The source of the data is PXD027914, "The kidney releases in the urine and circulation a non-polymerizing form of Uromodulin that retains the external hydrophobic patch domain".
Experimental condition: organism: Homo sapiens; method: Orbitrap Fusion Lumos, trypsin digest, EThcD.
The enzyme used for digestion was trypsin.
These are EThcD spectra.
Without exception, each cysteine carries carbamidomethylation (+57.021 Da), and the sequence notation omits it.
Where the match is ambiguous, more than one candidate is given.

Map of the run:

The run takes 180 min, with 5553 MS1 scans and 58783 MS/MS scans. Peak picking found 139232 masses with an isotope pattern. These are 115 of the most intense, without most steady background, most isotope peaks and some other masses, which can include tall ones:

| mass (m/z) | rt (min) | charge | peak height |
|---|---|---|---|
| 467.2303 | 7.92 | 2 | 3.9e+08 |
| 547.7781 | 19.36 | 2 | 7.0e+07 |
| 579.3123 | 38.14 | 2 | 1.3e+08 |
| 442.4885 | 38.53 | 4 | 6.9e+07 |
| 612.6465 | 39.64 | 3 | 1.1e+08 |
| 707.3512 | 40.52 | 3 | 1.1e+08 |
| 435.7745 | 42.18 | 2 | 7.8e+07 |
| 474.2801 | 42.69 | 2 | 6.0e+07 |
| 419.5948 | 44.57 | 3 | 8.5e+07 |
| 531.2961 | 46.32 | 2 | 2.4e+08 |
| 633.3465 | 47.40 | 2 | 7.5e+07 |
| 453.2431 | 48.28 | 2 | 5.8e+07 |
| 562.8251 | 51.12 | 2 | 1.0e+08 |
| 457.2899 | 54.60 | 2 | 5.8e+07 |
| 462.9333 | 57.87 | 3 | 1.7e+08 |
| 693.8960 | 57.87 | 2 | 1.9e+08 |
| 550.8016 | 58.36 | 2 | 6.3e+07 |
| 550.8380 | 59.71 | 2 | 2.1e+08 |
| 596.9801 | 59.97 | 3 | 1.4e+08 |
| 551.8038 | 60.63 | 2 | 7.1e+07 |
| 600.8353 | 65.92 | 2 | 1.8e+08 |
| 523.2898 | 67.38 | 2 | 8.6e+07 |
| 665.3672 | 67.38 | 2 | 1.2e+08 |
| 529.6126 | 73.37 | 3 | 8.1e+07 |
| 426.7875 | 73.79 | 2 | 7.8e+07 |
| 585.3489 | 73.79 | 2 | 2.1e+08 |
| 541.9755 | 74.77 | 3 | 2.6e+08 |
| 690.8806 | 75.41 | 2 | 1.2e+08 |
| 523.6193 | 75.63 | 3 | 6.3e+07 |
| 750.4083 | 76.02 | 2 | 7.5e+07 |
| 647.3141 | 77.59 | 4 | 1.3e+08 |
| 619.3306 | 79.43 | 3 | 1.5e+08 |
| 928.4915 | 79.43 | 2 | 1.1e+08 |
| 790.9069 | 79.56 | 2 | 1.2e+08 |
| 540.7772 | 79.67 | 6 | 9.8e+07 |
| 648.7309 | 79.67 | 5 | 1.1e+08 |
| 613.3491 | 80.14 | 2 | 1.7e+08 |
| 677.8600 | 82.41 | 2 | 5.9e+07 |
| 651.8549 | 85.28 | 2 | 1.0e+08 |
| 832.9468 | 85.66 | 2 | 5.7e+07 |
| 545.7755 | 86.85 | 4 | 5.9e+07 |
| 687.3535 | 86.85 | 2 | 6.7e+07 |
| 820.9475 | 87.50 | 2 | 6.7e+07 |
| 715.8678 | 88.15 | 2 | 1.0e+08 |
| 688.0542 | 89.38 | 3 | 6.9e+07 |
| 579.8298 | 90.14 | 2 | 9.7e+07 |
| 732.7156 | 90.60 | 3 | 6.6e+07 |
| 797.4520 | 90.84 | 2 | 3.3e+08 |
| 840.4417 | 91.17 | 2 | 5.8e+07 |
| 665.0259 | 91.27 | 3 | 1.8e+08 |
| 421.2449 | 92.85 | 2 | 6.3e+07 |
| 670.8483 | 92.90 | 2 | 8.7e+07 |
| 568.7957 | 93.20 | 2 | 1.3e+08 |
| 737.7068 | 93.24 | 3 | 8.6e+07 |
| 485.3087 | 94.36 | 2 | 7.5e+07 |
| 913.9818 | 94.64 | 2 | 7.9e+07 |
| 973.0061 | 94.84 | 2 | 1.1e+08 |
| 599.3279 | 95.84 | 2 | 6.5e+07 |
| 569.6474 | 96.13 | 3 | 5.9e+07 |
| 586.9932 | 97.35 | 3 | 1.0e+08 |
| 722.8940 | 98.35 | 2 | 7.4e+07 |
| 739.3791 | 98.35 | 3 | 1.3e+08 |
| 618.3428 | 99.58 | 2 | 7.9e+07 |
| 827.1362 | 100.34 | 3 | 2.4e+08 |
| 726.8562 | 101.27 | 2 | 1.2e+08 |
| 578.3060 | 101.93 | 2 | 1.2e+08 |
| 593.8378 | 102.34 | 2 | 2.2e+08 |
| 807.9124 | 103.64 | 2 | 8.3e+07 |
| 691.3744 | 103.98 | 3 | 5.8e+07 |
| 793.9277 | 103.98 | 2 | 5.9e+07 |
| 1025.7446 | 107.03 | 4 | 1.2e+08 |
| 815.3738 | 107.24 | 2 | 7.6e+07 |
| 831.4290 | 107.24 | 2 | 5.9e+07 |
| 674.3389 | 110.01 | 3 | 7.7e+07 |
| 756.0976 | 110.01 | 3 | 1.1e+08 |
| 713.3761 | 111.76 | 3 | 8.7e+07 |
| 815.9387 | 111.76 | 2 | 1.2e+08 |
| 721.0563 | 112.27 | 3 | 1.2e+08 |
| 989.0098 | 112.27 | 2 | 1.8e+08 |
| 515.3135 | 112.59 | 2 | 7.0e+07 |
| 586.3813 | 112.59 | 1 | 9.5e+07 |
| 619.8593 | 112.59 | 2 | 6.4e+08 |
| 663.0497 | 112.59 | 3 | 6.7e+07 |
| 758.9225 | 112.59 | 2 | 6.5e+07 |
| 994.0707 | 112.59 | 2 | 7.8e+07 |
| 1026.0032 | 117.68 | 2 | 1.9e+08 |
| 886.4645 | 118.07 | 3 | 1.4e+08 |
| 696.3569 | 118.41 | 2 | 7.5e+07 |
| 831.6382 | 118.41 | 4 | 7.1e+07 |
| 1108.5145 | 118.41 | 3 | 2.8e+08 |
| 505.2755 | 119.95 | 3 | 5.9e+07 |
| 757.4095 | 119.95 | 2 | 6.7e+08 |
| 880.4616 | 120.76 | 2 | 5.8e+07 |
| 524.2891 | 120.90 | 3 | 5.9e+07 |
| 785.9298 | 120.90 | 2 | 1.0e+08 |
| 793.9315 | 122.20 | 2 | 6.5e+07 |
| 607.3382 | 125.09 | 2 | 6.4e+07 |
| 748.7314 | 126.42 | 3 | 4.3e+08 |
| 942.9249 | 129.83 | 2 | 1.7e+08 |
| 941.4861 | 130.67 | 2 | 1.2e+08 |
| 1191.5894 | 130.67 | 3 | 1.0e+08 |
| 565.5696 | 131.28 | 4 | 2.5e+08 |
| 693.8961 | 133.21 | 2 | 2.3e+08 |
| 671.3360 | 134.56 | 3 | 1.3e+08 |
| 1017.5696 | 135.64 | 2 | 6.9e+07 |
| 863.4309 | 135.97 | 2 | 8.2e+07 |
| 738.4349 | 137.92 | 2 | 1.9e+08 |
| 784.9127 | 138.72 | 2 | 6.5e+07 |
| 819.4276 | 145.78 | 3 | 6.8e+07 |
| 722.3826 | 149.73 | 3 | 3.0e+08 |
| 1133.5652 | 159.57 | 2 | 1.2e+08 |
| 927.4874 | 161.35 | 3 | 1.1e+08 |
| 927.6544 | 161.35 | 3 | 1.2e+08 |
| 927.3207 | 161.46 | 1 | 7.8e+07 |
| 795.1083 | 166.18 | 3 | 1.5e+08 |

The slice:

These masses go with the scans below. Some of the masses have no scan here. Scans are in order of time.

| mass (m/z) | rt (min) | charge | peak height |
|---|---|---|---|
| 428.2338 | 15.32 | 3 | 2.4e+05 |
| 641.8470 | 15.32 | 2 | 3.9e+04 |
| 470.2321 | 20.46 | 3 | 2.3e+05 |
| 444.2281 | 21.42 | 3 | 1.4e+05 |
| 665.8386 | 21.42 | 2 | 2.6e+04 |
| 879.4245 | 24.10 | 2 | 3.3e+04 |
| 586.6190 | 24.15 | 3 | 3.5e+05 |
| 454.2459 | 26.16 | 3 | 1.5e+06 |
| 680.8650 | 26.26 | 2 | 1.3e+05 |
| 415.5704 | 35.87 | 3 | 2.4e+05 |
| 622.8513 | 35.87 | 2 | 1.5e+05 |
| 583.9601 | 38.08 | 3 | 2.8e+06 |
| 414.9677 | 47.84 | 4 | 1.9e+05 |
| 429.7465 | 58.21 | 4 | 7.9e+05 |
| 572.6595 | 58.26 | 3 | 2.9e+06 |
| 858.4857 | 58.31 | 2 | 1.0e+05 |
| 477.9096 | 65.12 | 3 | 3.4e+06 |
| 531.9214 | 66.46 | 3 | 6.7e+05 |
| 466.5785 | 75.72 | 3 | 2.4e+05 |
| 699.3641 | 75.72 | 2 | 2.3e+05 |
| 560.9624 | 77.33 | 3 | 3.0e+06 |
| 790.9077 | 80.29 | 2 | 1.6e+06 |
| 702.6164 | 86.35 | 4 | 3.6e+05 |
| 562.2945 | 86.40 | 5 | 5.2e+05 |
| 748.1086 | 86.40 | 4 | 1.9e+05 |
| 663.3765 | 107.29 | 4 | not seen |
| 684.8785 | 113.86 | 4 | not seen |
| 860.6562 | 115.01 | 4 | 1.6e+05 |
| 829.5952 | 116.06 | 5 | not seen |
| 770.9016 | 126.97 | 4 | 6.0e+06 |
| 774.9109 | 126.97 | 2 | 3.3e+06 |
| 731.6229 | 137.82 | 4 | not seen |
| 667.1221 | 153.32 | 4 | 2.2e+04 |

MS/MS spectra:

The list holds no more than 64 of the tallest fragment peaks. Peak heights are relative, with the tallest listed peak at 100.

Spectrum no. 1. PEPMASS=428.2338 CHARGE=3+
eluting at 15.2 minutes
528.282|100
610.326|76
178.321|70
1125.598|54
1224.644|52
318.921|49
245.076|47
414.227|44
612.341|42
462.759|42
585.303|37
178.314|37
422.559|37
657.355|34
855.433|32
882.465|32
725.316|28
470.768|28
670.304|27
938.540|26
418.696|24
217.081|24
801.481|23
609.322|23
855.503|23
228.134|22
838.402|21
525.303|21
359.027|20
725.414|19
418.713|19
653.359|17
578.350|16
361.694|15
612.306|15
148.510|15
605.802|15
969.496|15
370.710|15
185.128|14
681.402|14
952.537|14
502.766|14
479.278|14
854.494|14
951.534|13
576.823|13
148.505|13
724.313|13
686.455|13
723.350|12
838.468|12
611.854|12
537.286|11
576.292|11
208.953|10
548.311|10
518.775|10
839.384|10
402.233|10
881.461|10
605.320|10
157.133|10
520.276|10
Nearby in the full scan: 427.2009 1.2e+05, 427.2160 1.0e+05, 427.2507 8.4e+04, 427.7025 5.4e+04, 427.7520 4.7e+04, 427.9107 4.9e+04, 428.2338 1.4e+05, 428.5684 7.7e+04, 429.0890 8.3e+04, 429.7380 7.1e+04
Candidates: {"LNDLSPAPGSRR": "99%"}
Marked peaks: [(528.28, "y10++"), (1125.60, "c11"), (414.23, "y8++"), (462.76, "z9++"), (585.30, "y11++"), (422.56, "prec-NH3+++"), (657.36, "c6"), (882.47, "c9"), (470.77, "y9++"), (228.13, "b2"), (969.50, "c10"), (370.71, "y7++"), (576.29, "y11-H2O++"), (402.23, "z3"), (881.46, "c9-H"), (520.28, "z10++")]

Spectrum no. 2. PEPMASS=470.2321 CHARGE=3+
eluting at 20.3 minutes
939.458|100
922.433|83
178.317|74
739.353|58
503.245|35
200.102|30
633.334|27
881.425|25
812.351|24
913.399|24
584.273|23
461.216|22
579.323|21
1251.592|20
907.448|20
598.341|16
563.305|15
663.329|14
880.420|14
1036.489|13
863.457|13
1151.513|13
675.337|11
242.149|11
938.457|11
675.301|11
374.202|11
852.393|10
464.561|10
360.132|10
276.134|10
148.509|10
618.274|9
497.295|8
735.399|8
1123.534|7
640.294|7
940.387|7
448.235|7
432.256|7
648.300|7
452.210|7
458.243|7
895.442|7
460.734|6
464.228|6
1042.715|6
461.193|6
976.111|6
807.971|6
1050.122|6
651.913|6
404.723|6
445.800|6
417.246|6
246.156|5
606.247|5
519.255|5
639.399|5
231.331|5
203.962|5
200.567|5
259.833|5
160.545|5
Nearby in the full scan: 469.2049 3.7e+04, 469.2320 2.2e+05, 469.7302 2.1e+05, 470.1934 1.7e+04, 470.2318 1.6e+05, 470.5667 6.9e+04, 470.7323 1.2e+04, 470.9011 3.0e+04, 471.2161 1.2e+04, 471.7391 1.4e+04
Candidates: {"LQDEDGHTIPAGR": "99%"}
Marked peaks: [(503.25, "c4"), (812.35, "c7"), (913.40, "c8"), (584.27, "y11++"), (1251.59, "c12"), (907.45, "z9"), (598.34, "z6"), (1036.49, "z10"), (1151.51, "z11"), (242.15, "b2"), (374.20, "c3"), (464.56, "prec-H2O+++ isotope"), (618.27, "c5"), (497.30, "z5"), (735.40, "z7"), (1123.53, "c10"), (640.29, "z12++"), (648.30, "y12++"), (464.23, "prec-H2O+++"), (404.72, "y8++")]
Looks chimeric with: AQCFSVAR (2+), giving b2 200.10, y2 246.16, b3 360.13, y4 432.26, y5 579.32, y6 739.35

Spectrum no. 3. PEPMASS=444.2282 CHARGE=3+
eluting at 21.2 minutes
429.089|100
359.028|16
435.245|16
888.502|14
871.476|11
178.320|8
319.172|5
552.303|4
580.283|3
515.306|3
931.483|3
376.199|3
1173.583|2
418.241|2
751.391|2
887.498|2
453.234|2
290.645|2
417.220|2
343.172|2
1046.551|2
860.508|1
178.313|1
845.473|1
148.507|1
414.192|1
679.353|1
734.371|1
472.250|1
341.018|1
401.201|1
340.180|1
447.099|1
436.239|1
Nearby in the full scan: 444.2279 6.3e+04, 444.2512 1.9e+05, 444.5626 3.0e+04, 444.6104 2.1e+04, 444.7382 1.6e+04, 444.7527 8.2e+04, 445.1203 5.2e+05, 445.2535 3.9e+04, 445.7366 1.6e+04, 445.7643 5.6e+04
Candidates: {"MHQAIAVYQNR": "90%"}
Marked peaks: [(580.28, "y4"), (931.48, "c8"), (376.20, "b7++"), (1173.58, "c10"), (751.39, "b7"), (290.65, "y4++"), (417.22, "y3"), (1046.55, "z9"), (414.19, "c3"), (679.35, "y5"), (734.37, "z6"), (401.20, "z3"), (340.18, "y5++")]

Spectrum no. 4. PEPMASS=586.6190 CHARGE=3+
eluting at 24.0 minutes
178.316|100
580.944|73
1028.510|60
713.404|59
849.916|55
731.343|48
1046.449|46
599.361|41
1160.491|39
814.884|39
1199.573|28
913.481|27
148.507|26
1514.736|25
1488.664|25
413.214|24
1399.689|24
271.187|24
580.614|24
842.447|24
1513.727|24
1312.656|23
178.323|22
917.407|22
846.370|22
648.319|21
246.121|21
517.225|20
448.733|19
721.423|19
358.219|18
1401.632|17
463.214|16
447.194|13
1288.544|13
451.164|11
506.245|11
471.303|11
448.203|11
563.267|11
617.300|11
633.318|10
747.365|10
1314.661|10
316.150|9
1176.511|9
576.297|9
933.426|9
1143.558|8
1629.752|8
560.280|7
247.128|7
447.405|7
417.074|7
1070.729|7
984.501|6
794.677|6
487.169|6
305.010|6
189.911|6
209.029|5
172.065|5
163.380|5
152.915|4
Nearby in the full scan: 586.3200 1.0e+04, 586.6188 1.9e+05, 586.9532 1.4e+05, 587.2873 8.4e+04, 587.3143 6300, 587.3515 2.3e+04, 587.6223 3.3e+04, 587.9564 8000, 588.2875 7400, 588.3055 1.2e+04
Candidates: {"RPSIQNEADNGLSNDK": "99%"}
Marked peaks: [(580.94, "prec-NH3+++"), (1028.51, "c9"), (713.40, "c6"), (731.34, "z7"), (1046.45, "z10"), (599.36, "c5"), (1160.49, "z11"), (814.88, "c15++"), (1199.57, "c11"), (913.48, "c8"), (1514.74, "c14 isotope"), (1488.66, "z14"), (413.21, "b7++"), (1399.69, "c13"), (271.19, "c2"), (580.61, "prec-H2O+++"), (842.45, "c7"), (1513.73, "c14"), (1312.66, "c12"), (917.41, "z9"), (846.37, "z8"), (648.32, "b12++"), (246.12, "z2"), (448.73, "b8++"), (358.22, "c3"), (1401.63, "z13"), (463.21, "y4"), (447.19, "z4"), (1288.54, "z12"), (506.25, "b9++"), (471.30, "c4"), (448.20, "z4+H"), (563.27, "b10++"), (617.30, "z6"), (633.32, "y6"), (747.37, "y7"), (1176.51, "y11"), (576.30, "y5"), (933.43, "y9"), (560.28, "z5"), (247.13, "z2+H")]

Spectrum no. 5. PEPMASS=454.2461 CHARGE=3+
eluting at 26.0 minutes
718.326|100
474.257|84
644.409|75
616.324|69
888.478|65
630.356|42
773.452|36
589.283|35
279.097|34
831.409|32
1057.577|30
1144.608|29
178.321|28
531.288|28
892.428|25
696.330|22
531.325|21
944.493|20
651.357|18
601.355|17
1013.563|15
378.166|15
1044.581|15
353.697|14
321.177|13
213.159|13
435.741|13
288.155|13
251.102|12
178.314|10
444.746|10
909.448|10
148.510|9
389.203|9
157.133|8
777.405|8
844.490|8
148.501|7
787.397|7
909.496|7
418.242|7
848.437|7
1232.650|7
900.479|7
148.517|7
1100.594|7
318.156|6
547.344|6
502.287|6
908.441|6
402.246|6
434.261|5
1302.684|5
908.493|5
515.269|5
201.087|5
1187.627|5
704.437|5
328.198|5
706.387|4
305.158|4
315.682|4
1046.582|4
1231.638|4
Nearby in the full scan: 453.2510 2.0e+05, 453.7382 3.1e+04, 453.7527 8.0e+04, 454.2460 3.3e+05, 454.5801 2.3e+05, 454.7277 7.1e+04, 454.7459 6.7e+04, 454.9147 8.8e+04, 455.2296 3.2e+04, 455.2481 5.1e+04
Candidates: {"HYRDELIISSK": "99%"}
Marked peaks: [(718.33, "c5"), (474.26, "c3"), (644.41, "z6"), (616.32, "c10++"), (888.48, "z8"), (773.45, "z7"), (589.28, "c4"), (831.41, "c6"), (1057.58, "c8"), (1144.61, "c9"), (531.33, "z5"), (944.49, "c7"), (1044.58, "z9"), (321.18, "y3"), (288.16, "int. ISS"), (444.75, "z8++"), (909.45, "b7-H2O"), (418.24, "z4"), (318.16, "c2"), (547.34, "y5"), (434.26, "y4"), (305.16, "z3"), (1231.64, "c10")]

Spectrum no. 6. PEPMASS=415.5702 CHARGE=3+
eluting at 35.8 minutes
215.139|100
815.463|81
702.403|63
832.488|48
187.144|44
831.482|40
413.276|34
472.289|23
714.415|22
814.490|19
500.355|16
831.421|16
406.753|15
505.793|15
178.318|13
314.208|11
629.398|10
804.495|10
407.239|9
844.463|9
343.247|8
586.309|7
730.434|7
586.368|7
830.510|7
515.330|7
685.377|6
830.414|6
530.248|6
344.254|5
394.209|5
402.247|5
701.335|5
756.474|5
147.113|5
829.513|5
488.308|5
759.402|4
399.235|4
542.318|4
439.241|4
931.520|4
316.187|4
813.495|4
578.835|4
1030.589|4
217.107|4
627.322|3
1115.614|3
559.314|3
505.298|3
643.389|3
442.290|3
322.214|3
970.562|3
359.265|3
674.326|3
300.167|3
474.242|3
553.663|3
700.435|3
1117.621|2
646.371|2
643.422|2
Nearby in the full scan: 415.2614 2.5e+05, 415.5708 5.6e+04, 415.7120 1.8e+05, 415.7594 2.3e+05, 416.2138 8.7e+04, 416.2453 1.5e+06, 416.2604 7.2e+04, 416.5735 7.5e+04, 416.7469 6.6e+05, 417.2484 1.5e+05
Candidates: {"GRNEGILSSALK": "90%"}
Marked peaks: [(314.21, "y3-NH3"), (844.46, "c8"), (402.25, "z4"), (147.11, "y1"), (627.32, "b6"), (1115.61, "c11"), (505.30, "y5"), (474.24, "c4")]
Looks chimeric with: TLEEIVK (2+), giving b2 215.14, y3 359.27, y4 488.31, b5 586.31, b6 685.38, y6 730.43

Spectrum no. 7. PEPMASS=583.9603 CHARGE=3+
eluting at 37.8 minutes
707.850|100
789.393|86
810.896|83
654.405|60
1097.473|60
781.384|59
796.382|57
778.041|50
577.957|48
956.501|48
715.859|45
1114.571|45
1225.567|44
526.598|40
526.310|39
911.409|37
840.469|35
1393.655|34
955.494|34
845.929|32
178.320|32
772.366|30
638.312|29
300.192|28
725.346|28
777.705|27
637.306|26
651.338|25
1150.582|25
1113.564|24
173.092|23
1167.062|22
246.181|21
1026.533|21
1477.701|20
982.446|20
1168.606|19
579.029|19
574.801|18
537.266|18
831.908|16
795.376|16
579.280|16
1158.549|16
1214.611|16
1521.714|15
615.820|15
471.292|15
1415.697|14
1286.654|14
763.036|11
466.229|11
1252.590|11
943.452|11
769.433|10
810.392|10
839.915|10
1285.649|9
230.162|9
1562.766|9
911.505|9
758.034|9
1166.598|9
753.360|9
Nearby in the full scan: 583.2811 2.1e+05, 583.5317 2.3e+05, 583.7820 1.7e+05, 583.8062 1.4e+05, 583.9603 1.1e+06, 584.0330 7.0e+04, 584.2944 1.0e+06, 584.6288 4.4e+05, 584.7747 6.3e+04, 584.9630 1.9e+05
Candidates: {"ATFEATSADADKAPQVK": "99%"}
Marked peaks: [(707.85, "z14++"), (789.39, "y15++"), (810.90, "c16++"), (654.41, "z6"), (1097.47, "c11"), (781.38, "z15++"), (796.38, "c8"), (577.96, "prec-H2O+++"), (956.50, "z9+H"), (715.86, "y14++"), (1114.57, "z11+H"), (1225.57, "c12"), (526.60, "y15+++"), (526.31, "z5"), (911.41, "c9"), (840.47, "z8"), (1393.66, "c14"), (955.49, "z9"), (638.31, "c6"), (725.35, "c7"), (637.31, "c6-H"), (651.34, "y13++"), (1113.56, "z11"), (173.09, "b2"), (246.18, "y2"), (1026.53, "z10"), (982.45, "c10"), (537.27, "c5"), (831.91, "z16++"), (795.38, "c8-H"), (1214.61, "z12"), (1521.71, "c15"), (615.82, "y12++"), (471.29, "y4"), (1415.70, "z14+H"), (1286.65, "z13+H"), (466.23, "c4"), (769.43, "z7"), (839.92, "y16++"), (1285.65, "z13"), (230.16, "z2"), (1562.77, "z15+H")]

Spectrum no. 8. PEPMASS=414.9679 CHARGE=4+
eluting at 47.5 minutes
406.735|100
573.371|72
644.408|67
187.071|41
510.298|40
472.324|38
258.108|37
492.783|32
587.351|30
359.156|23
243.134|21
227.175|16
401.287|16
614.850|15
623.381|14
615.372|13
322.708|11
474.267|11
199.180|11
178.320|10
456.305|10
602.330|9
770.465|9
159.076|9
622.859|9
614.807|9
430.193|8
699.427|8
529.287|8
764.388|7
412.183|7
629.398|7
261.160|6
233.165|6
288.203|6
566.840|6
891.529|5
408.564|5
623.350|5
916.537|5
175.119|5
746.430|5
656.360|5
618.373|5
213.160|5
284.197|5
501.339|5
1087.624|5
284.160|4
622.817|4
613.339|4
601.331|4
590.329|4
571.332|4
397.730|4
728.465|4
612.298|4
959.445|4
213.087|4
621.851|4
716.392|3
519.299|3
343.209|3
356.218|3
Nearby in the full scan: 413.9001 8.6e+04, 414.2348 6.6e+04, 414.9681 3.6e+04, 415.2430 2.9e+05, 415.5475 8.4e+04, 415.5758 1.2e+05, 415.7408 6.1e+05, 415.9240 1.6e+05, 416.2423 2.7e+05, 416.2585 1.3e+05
Candidates: {"YFETLVKDGEKAEK": "45%"}
Marked peaks: [(764.39, "c13++"), (412.18, "a3"), (601.33, "z11++")]

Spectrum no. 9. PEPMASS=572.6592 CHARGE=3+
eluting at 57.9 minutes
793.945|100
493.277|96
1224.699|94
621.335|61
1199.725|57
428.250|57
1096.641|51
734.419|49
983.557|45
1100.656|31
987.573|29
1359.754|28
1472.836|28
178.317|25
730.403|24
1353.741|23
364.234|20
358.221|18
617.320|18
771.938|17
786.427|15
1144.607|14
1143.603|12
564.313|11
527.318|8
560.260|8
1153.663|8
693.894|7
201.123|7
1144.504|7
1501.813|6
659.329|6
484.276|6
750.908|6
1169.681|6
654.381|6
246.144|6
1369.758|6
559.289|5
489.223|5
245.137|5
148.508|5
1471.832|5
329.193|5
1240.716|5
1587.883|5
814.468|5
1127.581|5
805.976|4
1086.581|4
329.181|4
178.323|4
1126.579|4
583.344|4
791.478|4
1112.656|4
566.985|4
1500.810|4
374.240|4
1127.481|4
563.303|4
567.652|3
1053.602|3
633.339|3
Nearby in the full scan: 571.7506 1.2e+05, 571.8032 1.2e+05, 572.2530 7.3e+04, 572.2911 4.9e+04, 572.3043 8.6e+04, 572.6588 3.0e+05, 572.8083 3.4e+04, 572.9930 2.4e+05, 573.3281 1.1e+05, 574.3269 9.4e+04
Candidates: {"KAFEAGLRPIVCINK": "99%"}
Marked peaks: [(793.95, "c14++"), (493.28, "c4"), (1224.70, "z11"), (621.34, "c6"), (1199.73, "c11"), (1096.64, "z9"), (734.42, "c7"), (983.56, "z8"), (1100.66, "c10"), (987.57, "c9"), (1359.75, "c12"), (1472.84, "c13"), (730.40, "z6"), (1353.74, "z12"), (364.23, "c3"), (358.22, "z3"), (617.32, "z5"), (786.43, "z14++"), (564.31, "c5"), (1153.66, "z10"), (1501.81, "z13+H"), (750.91, "z13++"), (1169.68, "y10"), (246.14, "z2+H"), (1369.76, "y12"), (245.14, "z2"), (1471.83, "c13-H"), (329.19, "b3-H2O"), (1240.72, "y11"), (583.34, "b11-NH3++"), (1112.66, "y9"), (566.99, "prec-NH3+++"), (1500.81, "z13"), (374.24, "y3"), (563.30, "c5-H"), (633.34, "y5")]
Looks chimeric with: GVDVLVACPGR (2+), giving b5 484.28, y4 489.22, y5 560.26, b7 654.38, y6 659.33

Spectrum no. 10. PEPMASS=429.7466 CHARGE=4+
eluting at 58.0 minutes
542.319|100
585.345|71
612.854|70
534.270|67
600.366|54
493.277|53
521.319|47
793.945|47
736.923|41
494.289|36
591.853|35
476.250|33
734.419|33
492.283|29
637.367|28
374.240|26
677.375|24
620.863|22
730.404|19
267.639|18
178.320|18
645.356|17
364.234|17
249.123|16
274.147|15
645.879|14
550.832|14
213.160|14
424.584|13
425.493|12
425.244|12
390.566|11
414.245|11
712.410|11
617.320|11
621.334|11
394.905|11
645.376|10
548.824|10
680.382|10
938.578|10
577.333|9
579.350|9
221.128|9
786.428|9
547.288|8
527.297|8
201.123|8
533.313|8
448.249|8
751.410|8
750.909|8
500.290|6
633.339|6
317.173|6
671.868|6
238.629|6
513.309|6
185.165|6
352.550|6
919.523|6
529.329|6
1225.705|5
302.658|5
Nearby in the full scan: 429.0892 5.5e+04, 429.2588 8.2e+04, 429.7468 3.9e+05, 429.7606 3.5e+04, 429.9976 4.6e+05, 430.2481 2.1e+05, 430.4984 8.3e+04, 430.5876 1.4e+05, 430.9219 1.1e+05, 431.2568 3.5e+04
The same neutral mass as scan 9, in a different charge state and at about the same time. Shared peaks include scan 9's c7, c14++, y3, y5, z5, z6, z13++ and z14++.
Candidates: {"KAFEAGLRPIVCINK": "99%"}
Marked peaks: [(542.32, "b10++"), (585.35, "y10++"), (612.85, "z11++"), (534.27, "y4"), (600.37, "c11++"), (493.28, "c4"), (793.95, "c14++"), (736.92, "c13++"), (494.29, "c9++"), (591.85, "b11++"), (476.25, "b4"), (734.42, "c7"), (492.28, "z8++"), (374.24, "y3"), (677.38, "z12++"), (620.86, "y11++"), (730.40, "z6"), (267.64, "y4++"), (364.23, "c3"), (274.15, "b5++"), (550.83, "c10++"), (213.16, "int. IV"), (425.49, "prec-NH3++++"), (425.24, "prec-H2O++++"), (390.57, "y10+++"), (414.25, "y11+++"), (617.32, "z5"), (621.33, "c6"), (394.91, "b11+++"), (548.82, "z9++"), (680.38, "c12++"), (577.33, "z10++"), (786.43, "z14++"), (547.29, "b5"), (533.31, "b10-H2O++"), (448.25, "b12+++"), (751.41, "z13++ isotope"), (750.91, "z13++"), (500.29, "y8++"), (633.34, "y5"), (317.17, "y5++"), (671.87, "b12++"), (238.63, "b4++"), (185.17, "int. IV-CO"), (1225.71, "z11+H"), (302.66, "b6++")]

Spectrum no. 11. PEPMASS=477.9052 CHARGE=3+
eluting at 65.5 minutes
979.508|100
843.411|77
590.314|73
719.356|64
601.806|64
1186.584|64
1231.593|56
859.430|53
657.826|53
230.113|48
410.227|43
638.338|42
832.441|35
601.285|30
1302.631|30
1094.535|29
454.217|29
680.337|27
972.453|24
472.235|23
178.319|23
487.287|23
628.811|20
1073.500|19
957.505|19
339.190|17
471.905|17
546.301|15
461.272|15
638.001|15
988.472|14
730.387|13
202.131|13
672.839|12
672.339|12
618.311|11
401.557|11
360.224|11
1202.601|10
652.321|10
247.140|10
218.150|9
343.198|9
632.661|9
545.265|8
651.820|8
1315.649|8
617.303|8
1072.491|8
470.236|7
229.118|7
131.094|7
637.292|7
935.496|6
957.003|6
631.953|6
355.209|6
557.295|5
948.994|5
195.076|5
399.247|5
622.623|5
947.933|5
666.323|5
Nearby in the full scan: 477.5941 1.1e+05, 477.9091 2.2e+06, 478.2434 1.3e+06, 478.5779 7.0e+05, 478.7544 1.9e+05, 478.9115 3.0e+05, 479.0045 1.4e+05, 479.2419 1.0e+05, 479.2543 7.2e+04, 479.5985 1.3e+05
Candidates: {"TQLTEEIFDHAK": "90%"}
Marked peaks: [(979.51, "c8"), (843.41, "z7"), (590.31, "c5"), (719.36, "c6"), (601.81, "y10++"), (1186.58, "z10"), (1231.59, "c10"), (859.43, "y7"), (657.83, "z11++"), (230.11, "b2"), (832.44, "c7"), (601.29, "z5"), (1302.63, "c11"), (1094.54, "c9"), (454.22, "z4"), (972.45, "z8"), (472.24, "prec-NH3+++"), (1073.50, "z9"), (339.19, "z3"), (471.91, "prec-H2O+++"), (461.27, "c4"), (988.47, "y8"), (730.39, "y6"), (202.13, "z2"), (360.22, "c3"), (1202.60, "y10"), (652.32, "c11++ isotope"), (247.14, "c2"), (218.15, "y2"), (343.20, "b3"), (545.27, "y9++"), (651.82, "c11++"), (1315.65, "z11+H"), (617.30, "y5"), (1072.49, "y9-NH3"), (470.24, "y4"), (131.09, "z1"), (355.21, "y3")]

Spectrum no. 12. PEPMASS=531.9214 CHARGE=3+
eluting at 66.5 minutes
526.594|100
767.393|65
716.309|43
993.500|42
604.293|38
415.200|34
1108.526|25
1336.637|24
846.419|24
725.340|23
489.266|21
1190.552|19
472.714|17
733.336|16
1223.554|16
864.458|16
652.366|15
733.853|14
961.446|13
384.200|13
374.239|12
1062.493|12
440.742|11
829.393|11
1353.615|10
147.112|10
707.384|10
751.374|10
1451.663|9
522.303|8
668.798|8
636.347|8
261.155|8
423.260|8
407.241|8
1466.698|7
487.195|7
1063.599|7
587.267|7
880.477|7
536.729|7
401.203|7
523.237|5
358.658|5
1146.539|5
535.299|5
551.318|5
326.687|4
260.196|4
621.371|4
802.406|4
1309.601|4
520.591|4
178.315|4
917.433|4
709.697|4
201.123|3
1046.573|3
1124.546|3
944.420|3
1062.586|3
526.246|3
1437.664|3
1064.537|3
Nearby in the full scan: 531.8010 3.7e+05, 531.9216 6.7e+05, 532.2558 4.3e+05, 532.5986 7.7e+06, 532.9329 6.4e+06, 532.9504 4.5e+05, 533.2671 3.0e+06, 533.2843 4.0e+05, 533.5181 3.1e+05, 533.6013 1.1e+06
Candidates: {"THCTDPNFVAYLR": "60%"}
Marked peaks: [(522.30, "y4"), (487.20, "b8++"), (536.73, "b9++"), (621.37, "y5"), (526.25, "prec-NH3+++")]
Looks chimeric with: KDLDDEIDTQYLK (3+), giving y1 147.11, y2 260.20, y3 423.26, y4 551.32, b5 587.27, y5 652.37, b6 716.31, y6 767.39, b7 829.39, y7 880.48, b8 944.42, y9 1124.55

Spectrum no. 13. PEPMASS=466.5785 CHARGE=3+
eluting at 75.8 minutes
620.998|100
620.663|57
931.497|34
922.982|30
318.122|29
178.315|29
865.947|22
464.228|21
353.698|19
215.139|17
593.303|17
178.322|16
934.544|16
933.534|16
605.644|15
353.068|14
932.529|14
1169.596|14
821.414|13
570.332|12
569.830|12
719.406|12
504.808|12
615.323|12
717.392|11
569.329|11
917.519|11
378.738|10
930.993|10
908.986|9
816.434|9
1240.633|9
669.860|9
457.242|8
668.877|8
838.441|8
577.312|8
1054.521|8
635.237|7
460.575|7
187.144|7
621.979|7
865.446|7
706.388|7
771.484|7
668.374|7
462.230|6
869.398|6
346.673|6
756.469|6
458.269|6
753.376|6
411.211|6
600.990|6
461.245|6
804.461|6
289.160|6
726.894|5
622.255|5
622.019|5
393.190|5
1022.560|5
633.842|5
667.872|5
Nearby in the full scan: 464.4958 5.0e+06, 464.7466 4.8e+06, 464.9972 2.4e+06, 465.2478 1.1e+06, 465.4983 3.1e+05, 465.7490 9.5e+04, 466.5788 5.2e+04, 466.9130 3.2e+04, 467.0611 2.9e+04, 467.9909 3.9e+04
Candidates: {"DHVQLLDLAM[Oxidation]AR": "99%"}
Marked peaks: [(464.23, "y4"), (353.70, "b6++"), (593.30, "b5"), (1169.60, "c10"), (821.41, "b7"), (1240.63, "c11"), (838.44, "c7"), (577.31, "y5"), (460.58, "prec-H2O+++"), (706.39, "b6"), (346.67, "y6++"), (411.21, "b7++"), (289.16, "y5++"), (393.19, "y3"), (1022.56, "c9"), (633.84, "z11++")]

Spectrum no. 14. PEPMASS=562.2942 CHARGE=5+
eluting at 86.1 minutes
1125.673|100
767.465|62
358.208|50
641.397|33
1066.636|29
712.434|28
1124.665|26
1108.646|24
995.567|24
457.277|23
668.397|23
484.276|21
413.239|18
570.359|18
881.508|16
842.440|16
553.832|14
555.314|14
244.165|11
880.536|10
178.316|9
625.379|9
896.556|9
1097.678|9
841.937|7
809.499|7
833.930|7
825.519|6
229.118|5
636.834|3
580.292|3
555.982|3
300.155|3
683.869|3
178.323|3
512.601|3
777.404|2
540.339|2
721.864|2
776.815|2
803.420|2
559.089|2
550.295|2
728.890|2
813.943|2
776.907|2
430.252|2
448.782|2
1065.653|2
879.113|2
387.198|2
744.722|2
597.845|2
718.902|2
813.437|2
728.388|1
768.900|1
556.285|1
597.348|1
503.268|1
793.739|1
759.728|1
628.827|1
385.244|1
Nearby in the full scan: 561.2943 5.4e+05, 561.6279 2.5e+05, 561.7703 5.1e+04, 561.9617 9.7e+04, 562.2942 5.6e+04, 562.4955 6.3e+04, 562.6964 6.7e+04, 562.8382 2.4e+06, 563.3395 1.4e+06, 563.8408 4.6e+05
Candidates: {"RQQQIYAHLNPWITDGSIHAVTMK": "90%"}
Marked peaks: [(636.83, "y12++"), (580.29, "y11++"), (683.87, "c11++"), (512.60, "b12+++"), (777.40, "b20+++"), (721.86, "z13++"), (550.30, "b13+++"), (776.91, "c12++"), (430.25, "c3"), (879.11, "z23+++"), (387.20, "y11+++"), (793.74, "z21+++"), (628.83, "z12++")]
Looks chimeric with: LDALAAIVNPK (2+), giving b2 229.12, y2 244.17, b3 300.16, y3 358.21, b4 413.24, y4 457.28, b5 484.28, b6 555.31, y5 570.36, y6 641.40, b7 668.40, y7 712.43, b8 767.47, y8 825.52, b9 881.51, y9 896.56

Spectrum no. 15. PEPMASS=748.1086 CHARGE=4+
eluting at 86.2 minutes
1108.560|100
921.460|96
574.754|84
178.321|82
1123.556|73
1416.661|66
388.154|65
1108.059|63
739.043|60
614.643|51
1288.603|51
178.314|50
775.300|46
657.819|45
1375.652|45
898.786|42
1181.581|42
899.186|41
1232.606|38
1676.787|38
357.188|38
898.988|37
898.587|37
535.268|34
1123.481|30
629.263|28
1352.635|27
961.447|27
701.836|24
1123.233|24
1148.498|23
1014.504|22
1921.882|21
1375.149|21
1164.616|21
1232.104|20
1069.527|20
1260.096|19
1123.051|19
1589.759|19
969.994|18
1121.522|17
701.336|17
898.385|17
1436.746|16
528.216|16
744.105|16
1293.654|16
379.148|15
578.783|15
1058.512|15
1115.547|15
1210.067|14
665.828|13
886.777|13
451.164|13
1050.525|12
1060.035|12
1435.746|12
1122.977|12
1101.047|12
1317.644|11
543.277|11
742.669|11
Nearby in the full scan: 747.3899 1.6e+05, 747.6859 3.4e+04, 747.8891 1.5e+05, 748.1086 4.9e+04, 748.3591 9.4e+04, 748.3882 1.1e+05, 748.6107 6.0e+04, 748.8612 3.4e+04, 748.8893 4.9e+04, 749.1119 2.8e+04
Candidates: {"HSDGNTYPYIPLDVSSASHPVYTGQQR": "98%"}
Marked peaks: [(1108.56, "y20++ isotope"), (921.46, "y17++"), (574.75, "b10++"), (1416.66, "c26++"), (388.15, "b7++"), (1108.06, "y20++"), (739.04, "y20+++"), (614.64, "y17+++"), (1288.60, "c24++"), (775.30, "b7"), (657.82, "z12++"), (1375.65, "c12"), (1181.58, "z21++"), (1232.61, "z22++ isotope"), (1676.79, "c15"), (535.27, "z9++"), (629.26, "c6"), (1352.64, "c25++"), (961.45, "c18++"), (701.84, "z13++ isotope"), (1148.50, "b10"), (1921.88, "c18"), (1375.15, "z25++"), (1232.10, "z22++"), (1069.53, "z9"), (1260.10, "c23++"), (1589.76, "c14"), (969.99, "z18++"), (701.34, "z13++"), (528.22, "c5"), (379.15, "b7-H2O++"), (578.78, "z10++"), (665.83, "y12++"), (1050.53, "y19-H2O++"), (1317.64, "z24++"), (543.28, "y9++")]

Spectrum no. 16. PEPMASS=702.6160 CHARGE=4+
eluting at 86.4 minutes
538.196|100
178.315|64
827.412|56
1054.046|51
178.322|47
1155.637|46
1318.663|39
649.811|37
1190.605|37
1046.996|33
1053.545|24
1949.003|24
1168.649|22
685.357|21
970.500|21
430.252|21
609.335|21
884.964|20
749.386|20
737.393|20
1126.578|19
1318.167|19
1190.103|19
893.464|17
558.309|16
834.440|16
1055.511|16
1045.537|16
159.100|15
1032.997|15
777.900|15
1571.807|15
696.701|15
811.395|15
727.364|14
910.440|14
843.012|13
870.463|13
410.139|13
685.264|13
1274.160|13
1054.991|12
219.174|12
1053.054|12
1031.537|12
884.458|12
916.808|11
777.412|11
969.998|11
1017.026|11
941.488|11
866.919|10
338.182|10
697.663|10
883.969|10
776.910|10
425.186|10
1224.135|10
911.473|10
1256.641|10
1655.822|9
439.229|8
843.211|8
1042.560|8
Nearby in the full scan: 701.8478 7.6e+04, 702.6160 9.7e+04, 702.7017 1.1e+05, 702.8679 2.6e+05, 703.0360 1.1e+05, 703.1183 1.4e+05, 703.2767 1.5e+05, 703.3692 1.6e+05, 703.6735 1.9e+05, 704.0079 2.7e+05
Candidates: {"RQQQIYAHLNPWITDGSIHAVTMK": "99%"}
Marked peaks: [(827.41, "z15++"), (1155.64, "c9"), (1318.66, "z23++ isotope"), (1190.61, "z21++ isotope"), (970.50, "c16++ isotope"), (430.25, "c3"), (1318.17, "z23++"), (1190.10, "z21++"), (893.46, "c23+++"), (558.31, "c4"), (870.46, "z8"), (1274.16, "c22++"), (884.46, "y23+++"), (777.41, "c12++ isotope"), (970.00, "c16++"), (941.49, "c15++"), (338.18, "int. SIH"), (883.97, "c14++"), (776.91, "c12++"), (1256.64, "z12"), (1042.56, "c8")]

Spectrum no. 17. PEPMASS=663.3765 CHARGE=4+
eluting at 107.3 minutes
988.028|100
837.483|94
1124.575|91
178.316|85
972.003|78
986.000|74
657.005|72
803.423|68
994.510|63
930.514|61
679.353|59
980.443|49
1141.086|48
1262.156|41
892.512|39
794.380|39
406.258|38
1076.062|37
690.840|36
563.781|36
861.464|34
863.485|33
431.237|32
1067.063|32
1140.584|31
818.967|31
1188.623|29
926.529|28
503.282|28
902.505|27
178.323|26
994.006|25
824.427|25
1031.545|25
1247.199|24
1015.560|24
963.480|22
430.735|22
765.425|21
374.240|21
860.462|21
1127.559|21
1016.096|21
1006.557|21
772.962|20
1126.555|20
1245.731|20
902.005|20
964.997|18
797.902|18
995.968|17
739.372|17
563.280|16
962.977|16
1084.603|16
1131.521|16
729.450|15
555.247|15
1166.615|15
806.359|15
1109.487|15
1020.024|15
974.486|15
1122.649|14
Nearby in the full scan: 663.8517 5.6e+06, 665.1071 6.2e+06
Candidates: {"VPAQASLLEVPEKEKAPLLEGIYR": "90%"}
Marked peaks: [(818.97, "c15++"), (926.53, "c9"), (1247.20, "c23++"), (1015.56, "z9"), (765.43, "z13++"), (1016.10, "c19++"), (1084.60, "z19++"), (1122.65, "c11")]

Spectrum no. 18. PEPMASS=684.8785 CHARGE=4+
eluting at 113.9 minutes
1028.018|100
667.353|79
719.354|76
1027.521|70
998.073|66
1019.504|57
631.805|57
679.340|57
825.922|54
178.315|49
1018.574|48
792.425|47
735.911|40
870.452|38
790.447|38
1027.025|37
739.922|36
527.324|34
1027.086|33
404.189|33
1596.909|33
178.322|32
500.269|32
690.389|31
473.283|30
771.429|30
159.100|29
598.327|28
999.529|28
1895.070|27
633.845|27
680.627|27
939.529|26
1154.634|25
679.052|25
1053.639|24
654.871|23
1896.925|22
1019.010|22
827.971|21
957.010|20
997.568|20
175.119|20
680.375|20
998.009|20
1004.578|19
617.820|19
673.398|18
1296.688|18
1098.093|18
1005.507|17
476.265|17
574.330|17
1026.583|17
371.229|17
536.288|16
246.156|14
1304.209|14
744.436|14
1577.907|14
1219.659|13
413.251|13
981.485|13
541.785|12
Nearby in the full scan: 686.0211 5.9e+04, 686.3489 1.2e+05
Candidates: {"KNPQVLDTWLAGVTTVDGKPGLEAVK": "90%"}
Marked peaks: [(735.91, "y15++"), (771.43, "y16++"), (598.33, "b10++"), (633.85, "b11++"), (680.63, "prec-NH3++++"), (1154.63, "c22++"), (827.97, "y17++"), (957.01, "c18++"), (680.38, "prec-H2O++++"), (1296.69, "z25++"), (1098.09, "c21++"), (1304.21, "c25++"), (413.25, "z8++"), (541.79, "b9++")]
Looks chimeric with: KVACGAAEVIPLVAVTNLAR (3+), giving y1 175.12, y2 246.16, y4 473.28, y5 574.33, y6 673.40, y7 744.44, b10 999.53, y10 1053.64

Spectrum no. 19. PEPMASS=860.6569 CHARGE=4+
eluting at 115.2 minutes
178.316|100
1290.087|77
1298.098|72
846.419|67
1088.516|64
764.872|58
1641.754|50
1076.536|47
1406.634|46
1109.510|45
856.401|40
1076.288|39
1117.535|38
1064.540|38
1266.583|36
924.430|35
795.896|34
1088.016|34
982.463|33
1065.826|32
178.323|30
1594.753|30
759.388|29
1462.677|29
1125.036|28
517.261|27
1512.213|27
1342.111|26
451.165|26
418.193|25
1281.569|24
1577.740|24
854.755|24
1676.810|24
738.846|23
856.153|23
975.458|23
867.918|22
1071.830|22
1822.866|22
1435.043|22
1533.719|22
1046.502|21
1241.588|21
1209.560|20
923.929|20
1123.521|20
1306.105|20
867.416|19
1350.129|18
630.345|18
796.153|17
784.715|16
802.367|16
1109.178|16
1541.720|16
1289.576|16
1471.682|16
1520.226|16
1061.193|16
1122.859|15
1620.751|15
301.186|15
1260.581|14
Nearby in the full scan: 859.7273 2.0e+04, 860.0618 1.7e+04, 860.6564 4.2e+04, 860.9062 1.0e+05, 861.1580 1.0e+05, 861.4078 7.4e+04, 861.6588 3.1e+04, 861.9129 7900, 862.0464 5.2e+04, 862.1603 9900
Candidates: {"VEDGVLESEFSGNLTEVCPTGVFTDKTHSER": "99%"}
Marked peaks: [(1298.10, "z23++"), (846.42, "c8"), (1088.52, "z19++ isotope"), (1641.75, "c30++"), (856.40, "z7"), (1266.58, "c12"), (924.43, "z16++ isotope"), (1088.02, "z19++"), (982.46, "y17++"), (1065.83, "z29+++"), (1594.75, "c15"), (759.39, "c7"), (1462.68, "z26++"), (517.26, "c5"), (1512.21, "z27++"), (418.19, "c4"), (1577.74, "b15"), (856.15, "prec-H2O++++"), (975.46, "c9"), (867.92, "y15++ isotope"), (1822.87, "c17"), (1533.72, "c28++"), (1241.59, "y22++"), (1209.56, "c11"), (923.93, "z16++"), (1306.11, "y23++"), (867.42, "y15++"), (630.35, "c6"), (1520.23, "y27++")]

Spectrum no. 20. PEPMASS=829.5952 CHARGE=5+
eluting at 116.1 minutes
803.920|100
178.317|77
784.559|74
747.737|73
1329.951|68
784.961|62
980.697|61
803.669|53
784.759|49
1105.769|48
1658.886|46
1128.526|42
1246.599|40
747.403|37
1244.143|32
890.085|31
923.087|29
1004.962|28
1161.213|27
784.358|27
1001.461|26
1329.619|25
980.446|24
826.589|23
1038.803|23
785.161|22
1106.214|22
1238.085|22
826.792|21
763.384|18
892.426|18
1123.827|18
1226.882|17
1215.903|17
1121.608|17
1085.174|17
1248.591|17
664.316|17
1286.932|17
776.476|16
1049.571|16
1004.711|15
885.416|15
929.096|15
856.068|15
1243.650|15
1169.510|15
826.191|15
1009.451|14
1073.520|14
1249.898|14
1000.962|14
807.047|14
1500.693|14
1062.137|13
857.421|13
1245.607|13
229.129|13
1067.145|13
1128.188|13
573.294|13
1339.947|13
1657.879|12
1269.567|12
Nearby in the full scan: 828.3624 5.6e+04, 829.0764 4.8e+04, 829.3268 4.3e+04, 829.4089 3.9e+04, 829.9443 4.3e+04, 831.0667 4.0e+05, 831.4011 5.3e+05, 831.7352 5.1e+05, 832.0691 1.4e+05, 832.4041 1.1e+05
Candidates: {"LLPGALGHADSAEEDSFTDGLLDCPHYTRPEVYVDQR": "90%"}
Marked peaks: [(784.56, "y35^5 isotope"), (1329.95, "c36+++ isotope"), (784.96, "y35^5 3rd isotope"), (784.76, "y35^5 2nd isotope"), (1128.53, "c31+++ isotope"), (890.09, "y22+++"), (923.09, "z23+++"), (1161.21, "c32+++"), (784.36, "y35^5"), (1001.46, "c20++ isotope"), (1329.62, "c36+++"), (763.38, "z6"), (892.43, "z7"), (1123.83, "z29+++"), (1085.17, "c30+++"), (1248.59, "c34+++"), (664.32, "z5"), (1286.93, "c35+++"), (776.48, "c8"), (1049.57, "c11"), (1169.51, "z30+++"), (826.19, "prec-NH3^5"), (1249.90, "z33+++"), (1000.96, "c20++"), (1500.69, "c28++"), (1067.15, "y27+++"), (1128.19, "c31+++"), (573.29, "z9++")]

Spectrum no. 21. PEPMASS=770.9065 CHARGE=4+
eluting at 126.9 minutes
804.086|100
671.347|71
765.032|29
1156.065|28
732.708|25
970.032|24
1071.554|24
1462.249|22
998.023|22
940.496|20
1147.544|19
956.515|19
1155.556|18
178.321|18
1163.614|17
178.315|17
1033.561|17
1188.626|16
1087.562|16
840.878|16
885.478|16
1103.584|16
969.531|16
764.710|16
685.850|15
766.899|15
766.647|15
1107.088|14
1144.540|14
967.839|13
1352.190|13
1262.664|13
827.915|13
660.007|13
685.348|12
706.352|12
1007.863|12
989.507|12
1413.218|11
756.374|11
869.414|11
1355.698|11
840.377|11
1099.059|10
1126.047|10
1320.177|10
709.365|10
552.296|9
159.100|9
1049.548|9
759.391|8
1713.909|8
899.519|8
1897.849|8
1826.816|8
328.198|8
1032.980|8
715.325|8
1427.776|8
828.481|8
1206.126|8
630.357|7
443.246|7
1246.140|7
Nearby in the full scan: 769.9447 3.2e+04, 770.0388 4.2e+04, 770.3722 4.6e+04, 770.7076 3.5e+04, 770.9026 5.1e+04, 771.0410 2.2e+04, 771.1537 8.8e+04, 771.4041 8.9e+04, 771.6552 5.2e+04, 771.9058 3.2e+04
Candidates: {"YKANPDYFAGKPAVDNLIFAITPDANVR": "45%", "YKANPDYFAGKPAVDNLLFAITPDANVR": "45%"}
I/L variants: identical fragment masses.
Marked peaks for the first candidate: [(804.09, "b22+++"), (671.35, "y6"), (732.71, "b20+++"), (970.03, "z18++ isotope"), (1071.55, "c19++"), (1462.25, "c27++"), (998.02, "c18++"), (940.50, "z9"), (956.52, "y9"), (1163.61, "c21++"), (1033.56, "z20++"), (1188.63, "z22++"), (1087.56, "z10"), (885.48, "y8"), (1103.58, "y10"), (969.53, "z18++"), (685.85, "c12++ isotope"), (766.90, "prec-NH3++++ isotope"), (766.65, "prec-NH3++++"), (1144.54, "c10"), (967.84, "z27+++"), (1262.66, "c23++"), (827.92, "c15++"), (660.01, "b18+++"), (685.35, "c12++"), (706.35, "c6"), (989.51, "b18++"), (756.37, "z7"), (869.41, "c7"), (1355.70, "c25++"), (1320.18, "c24++"), (552.30, "y10++"), (159.10, "z1"), (1713.91, "z16+H"), (1427.78, "z13"), (443.25, "z4"), (1246.14, "z23++")]

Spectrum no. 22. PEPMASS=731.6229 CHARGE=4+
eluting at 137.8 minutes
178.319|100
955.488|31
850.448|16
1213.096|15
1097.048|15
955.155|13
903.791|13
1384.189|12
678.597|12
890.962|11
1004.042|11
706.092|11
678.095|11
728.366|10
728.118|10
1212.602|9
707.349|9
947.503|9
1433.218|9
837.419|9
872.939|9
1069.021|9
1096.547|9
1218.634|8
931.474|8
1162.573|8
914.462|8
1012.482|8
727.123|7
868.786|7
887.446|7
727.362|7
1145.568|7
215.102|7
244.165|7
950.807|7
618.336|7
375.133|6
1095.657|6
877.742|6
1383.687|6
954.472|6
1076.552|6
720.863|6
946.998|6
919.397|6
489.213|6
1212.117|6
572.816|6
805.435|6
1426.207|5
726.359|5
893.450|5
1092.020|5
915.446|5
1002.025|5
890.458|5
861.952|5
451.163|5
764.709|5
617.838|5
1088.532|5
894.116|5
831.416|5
Candidates: {"DVCPMVAELIGEHLAENQLSVTDVKR": "99%"}
Marked peaks: [(850.45, "y23+++"), (1213.10, "c22++ isotope"), (903.79, "y24+++"), (1384.19, "c25++ isotope"), (678.10, "y24++++"), (1212.60, "c22++"), (947.50, "z17++ isotope"), (1069.02, "c19++"), (1218.63, "z22++"), (931.47, "z25+++"), (1012.48, "c18++"), (727.12, "prec-H2O++++"), (727.36, "prec-NH3++++"), (1145.57, "c10"), (215.10, "b2"), (375.13, "b3"), (1383.69, "c25++"), (947.00, "z17++"), (919.40, "c8"), (489.21, "c4"), (805.44, "y14++"), (890.46, "z16++"), (861.95, "z15++")]

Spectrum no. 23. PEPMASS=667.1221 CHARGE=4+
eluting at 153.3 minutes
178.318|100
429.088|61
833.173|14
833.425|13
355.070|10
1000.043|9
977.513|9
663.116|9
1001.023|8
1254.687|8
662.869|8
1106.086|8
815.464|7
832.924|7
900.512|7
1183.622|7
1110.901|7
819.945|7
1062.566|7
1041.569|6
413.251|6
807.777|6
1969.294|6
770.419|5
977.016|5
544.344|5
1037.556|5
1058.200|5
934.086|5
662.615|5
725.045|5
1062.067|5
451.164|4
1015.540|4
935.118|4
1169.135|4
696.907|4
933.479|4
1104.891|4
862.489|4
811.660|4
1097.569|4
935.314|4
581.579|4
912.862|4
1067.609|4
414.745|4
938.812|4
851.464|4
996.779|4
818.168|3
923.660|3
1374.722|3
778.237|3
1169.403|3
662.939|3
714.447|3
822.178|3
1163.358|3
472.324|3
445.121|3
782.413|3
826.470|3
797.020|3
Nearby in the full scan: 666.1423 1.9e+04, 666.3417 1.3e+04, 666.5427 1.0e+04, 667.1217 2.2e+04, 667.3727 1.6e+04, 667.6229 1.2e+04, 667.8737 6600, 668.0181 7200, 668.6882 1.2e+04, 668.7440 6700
Candidates: {"VKGLELGADDYLIKPFAFSELLAR": "90%"}
Marked peaks: [(977.51, "z17++ isotope"), (663.12, "prec-NH3++++ isotope"), (1254.69, "c23++"), (662.87, "prec-NH3++++"), (1106.09, "c20++"), (815.46, "c15++"), (900.51, "c9"), (1062.57, "z19++ isotope"), (1041.57, "c19++"), (977.02, "z17++"), (544.34, "c5"), (1037.56, "z9"), (662.62, "prec-H2O++++"), (1062.07, "z19++"), (1015.54, "c10"), (1097.57, "b20++"), (714.45, "c7"), (472.32, "y4"), (826.47, "z14++")]

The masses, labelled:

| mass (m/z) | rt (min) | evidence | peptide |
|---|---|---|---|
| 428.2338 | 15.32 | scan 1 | LNDLSPAPGSRR |
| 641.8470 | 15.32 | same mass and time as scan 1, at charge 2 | LNDLSPAPGSRR |
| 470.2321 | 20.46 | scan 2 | LQDEDGHTIPAGR |
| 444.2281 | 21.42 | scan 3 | MHQAIAVYQNR |
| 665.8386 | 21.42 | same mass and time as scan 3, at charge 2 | MHQAIAVYQNR |
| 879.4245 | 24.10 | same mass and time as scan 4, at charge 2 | RPSIQNEADNGLSNDK |
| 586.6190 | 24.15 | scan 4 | RPSIQNEADNGLSNDK |
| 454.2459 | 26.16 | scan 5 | HYRDELIISSK |
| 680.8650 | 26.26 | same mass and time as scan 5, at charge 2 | HYRDELIISSK |
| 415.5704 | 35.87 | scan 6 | GRNEGILSSALK |
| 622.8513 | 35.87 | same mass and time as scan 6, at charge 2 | GRNEGILSSALK |
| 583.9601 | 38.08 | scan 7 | ATFEATSADADKAPQVK |
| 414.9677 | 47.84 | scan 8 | YFETLVKDGEKAEK (only a guess) |
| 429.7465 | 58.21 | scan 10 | KAFEAGLRPIVCINK |
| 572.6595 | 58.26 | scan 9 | KAFEAGLRPIVCINK |
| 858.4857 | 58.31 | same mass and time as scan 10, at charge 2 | KAFEAGLRPIVCINK |
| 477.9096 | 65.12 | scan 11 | TQLTEEIFDHAK |
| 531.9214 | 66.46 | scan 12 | THCTDPNFVAYLR (uncertain) |
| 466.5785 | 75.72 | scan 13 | DHVQLLDLAM[Oxidation]AR |
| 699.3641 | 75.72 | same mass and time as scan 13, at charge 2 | DHVQLLDLAM[Oxidation]AR |
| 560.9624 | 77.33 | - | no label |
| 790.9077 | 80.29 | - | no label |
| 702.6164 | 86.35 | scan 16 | RQQQIYAHLNPWITDGSIHAVTMK |
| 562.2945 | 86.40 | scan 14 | RQQQIYAHLNPWITDGSIHAVTMK |
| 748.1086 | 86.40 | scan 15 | HSDGNTYPYIPLDVSSASHPVYTGQQR |
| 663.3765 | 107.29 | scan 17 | VPAQASLLEVPEKEKAPLLEGIYR |
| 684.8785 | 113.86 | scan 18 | KNPQVLDTWLAGVTTVDGKPGLEAVK |
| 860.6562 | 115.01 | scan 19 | VEDGVLESEFSGNLTEVCPTGVFTDKTHSER |
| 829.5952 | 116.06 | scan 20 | LLPGALGHADSAEEDSFTDGLLDCPHYTRPEVYVDQR |
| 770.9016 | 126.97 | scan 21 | YKANPDYFAGKPAVDNLIFAITPDANVR (I or L uncertain) |
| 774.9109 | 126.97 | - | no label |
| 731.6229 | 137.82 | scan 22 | DVCPMVAELIGEHLAENQLSVTDVKR |
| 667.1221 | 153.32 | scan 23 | VKGLELGADDYLIKPFAFSELLAR |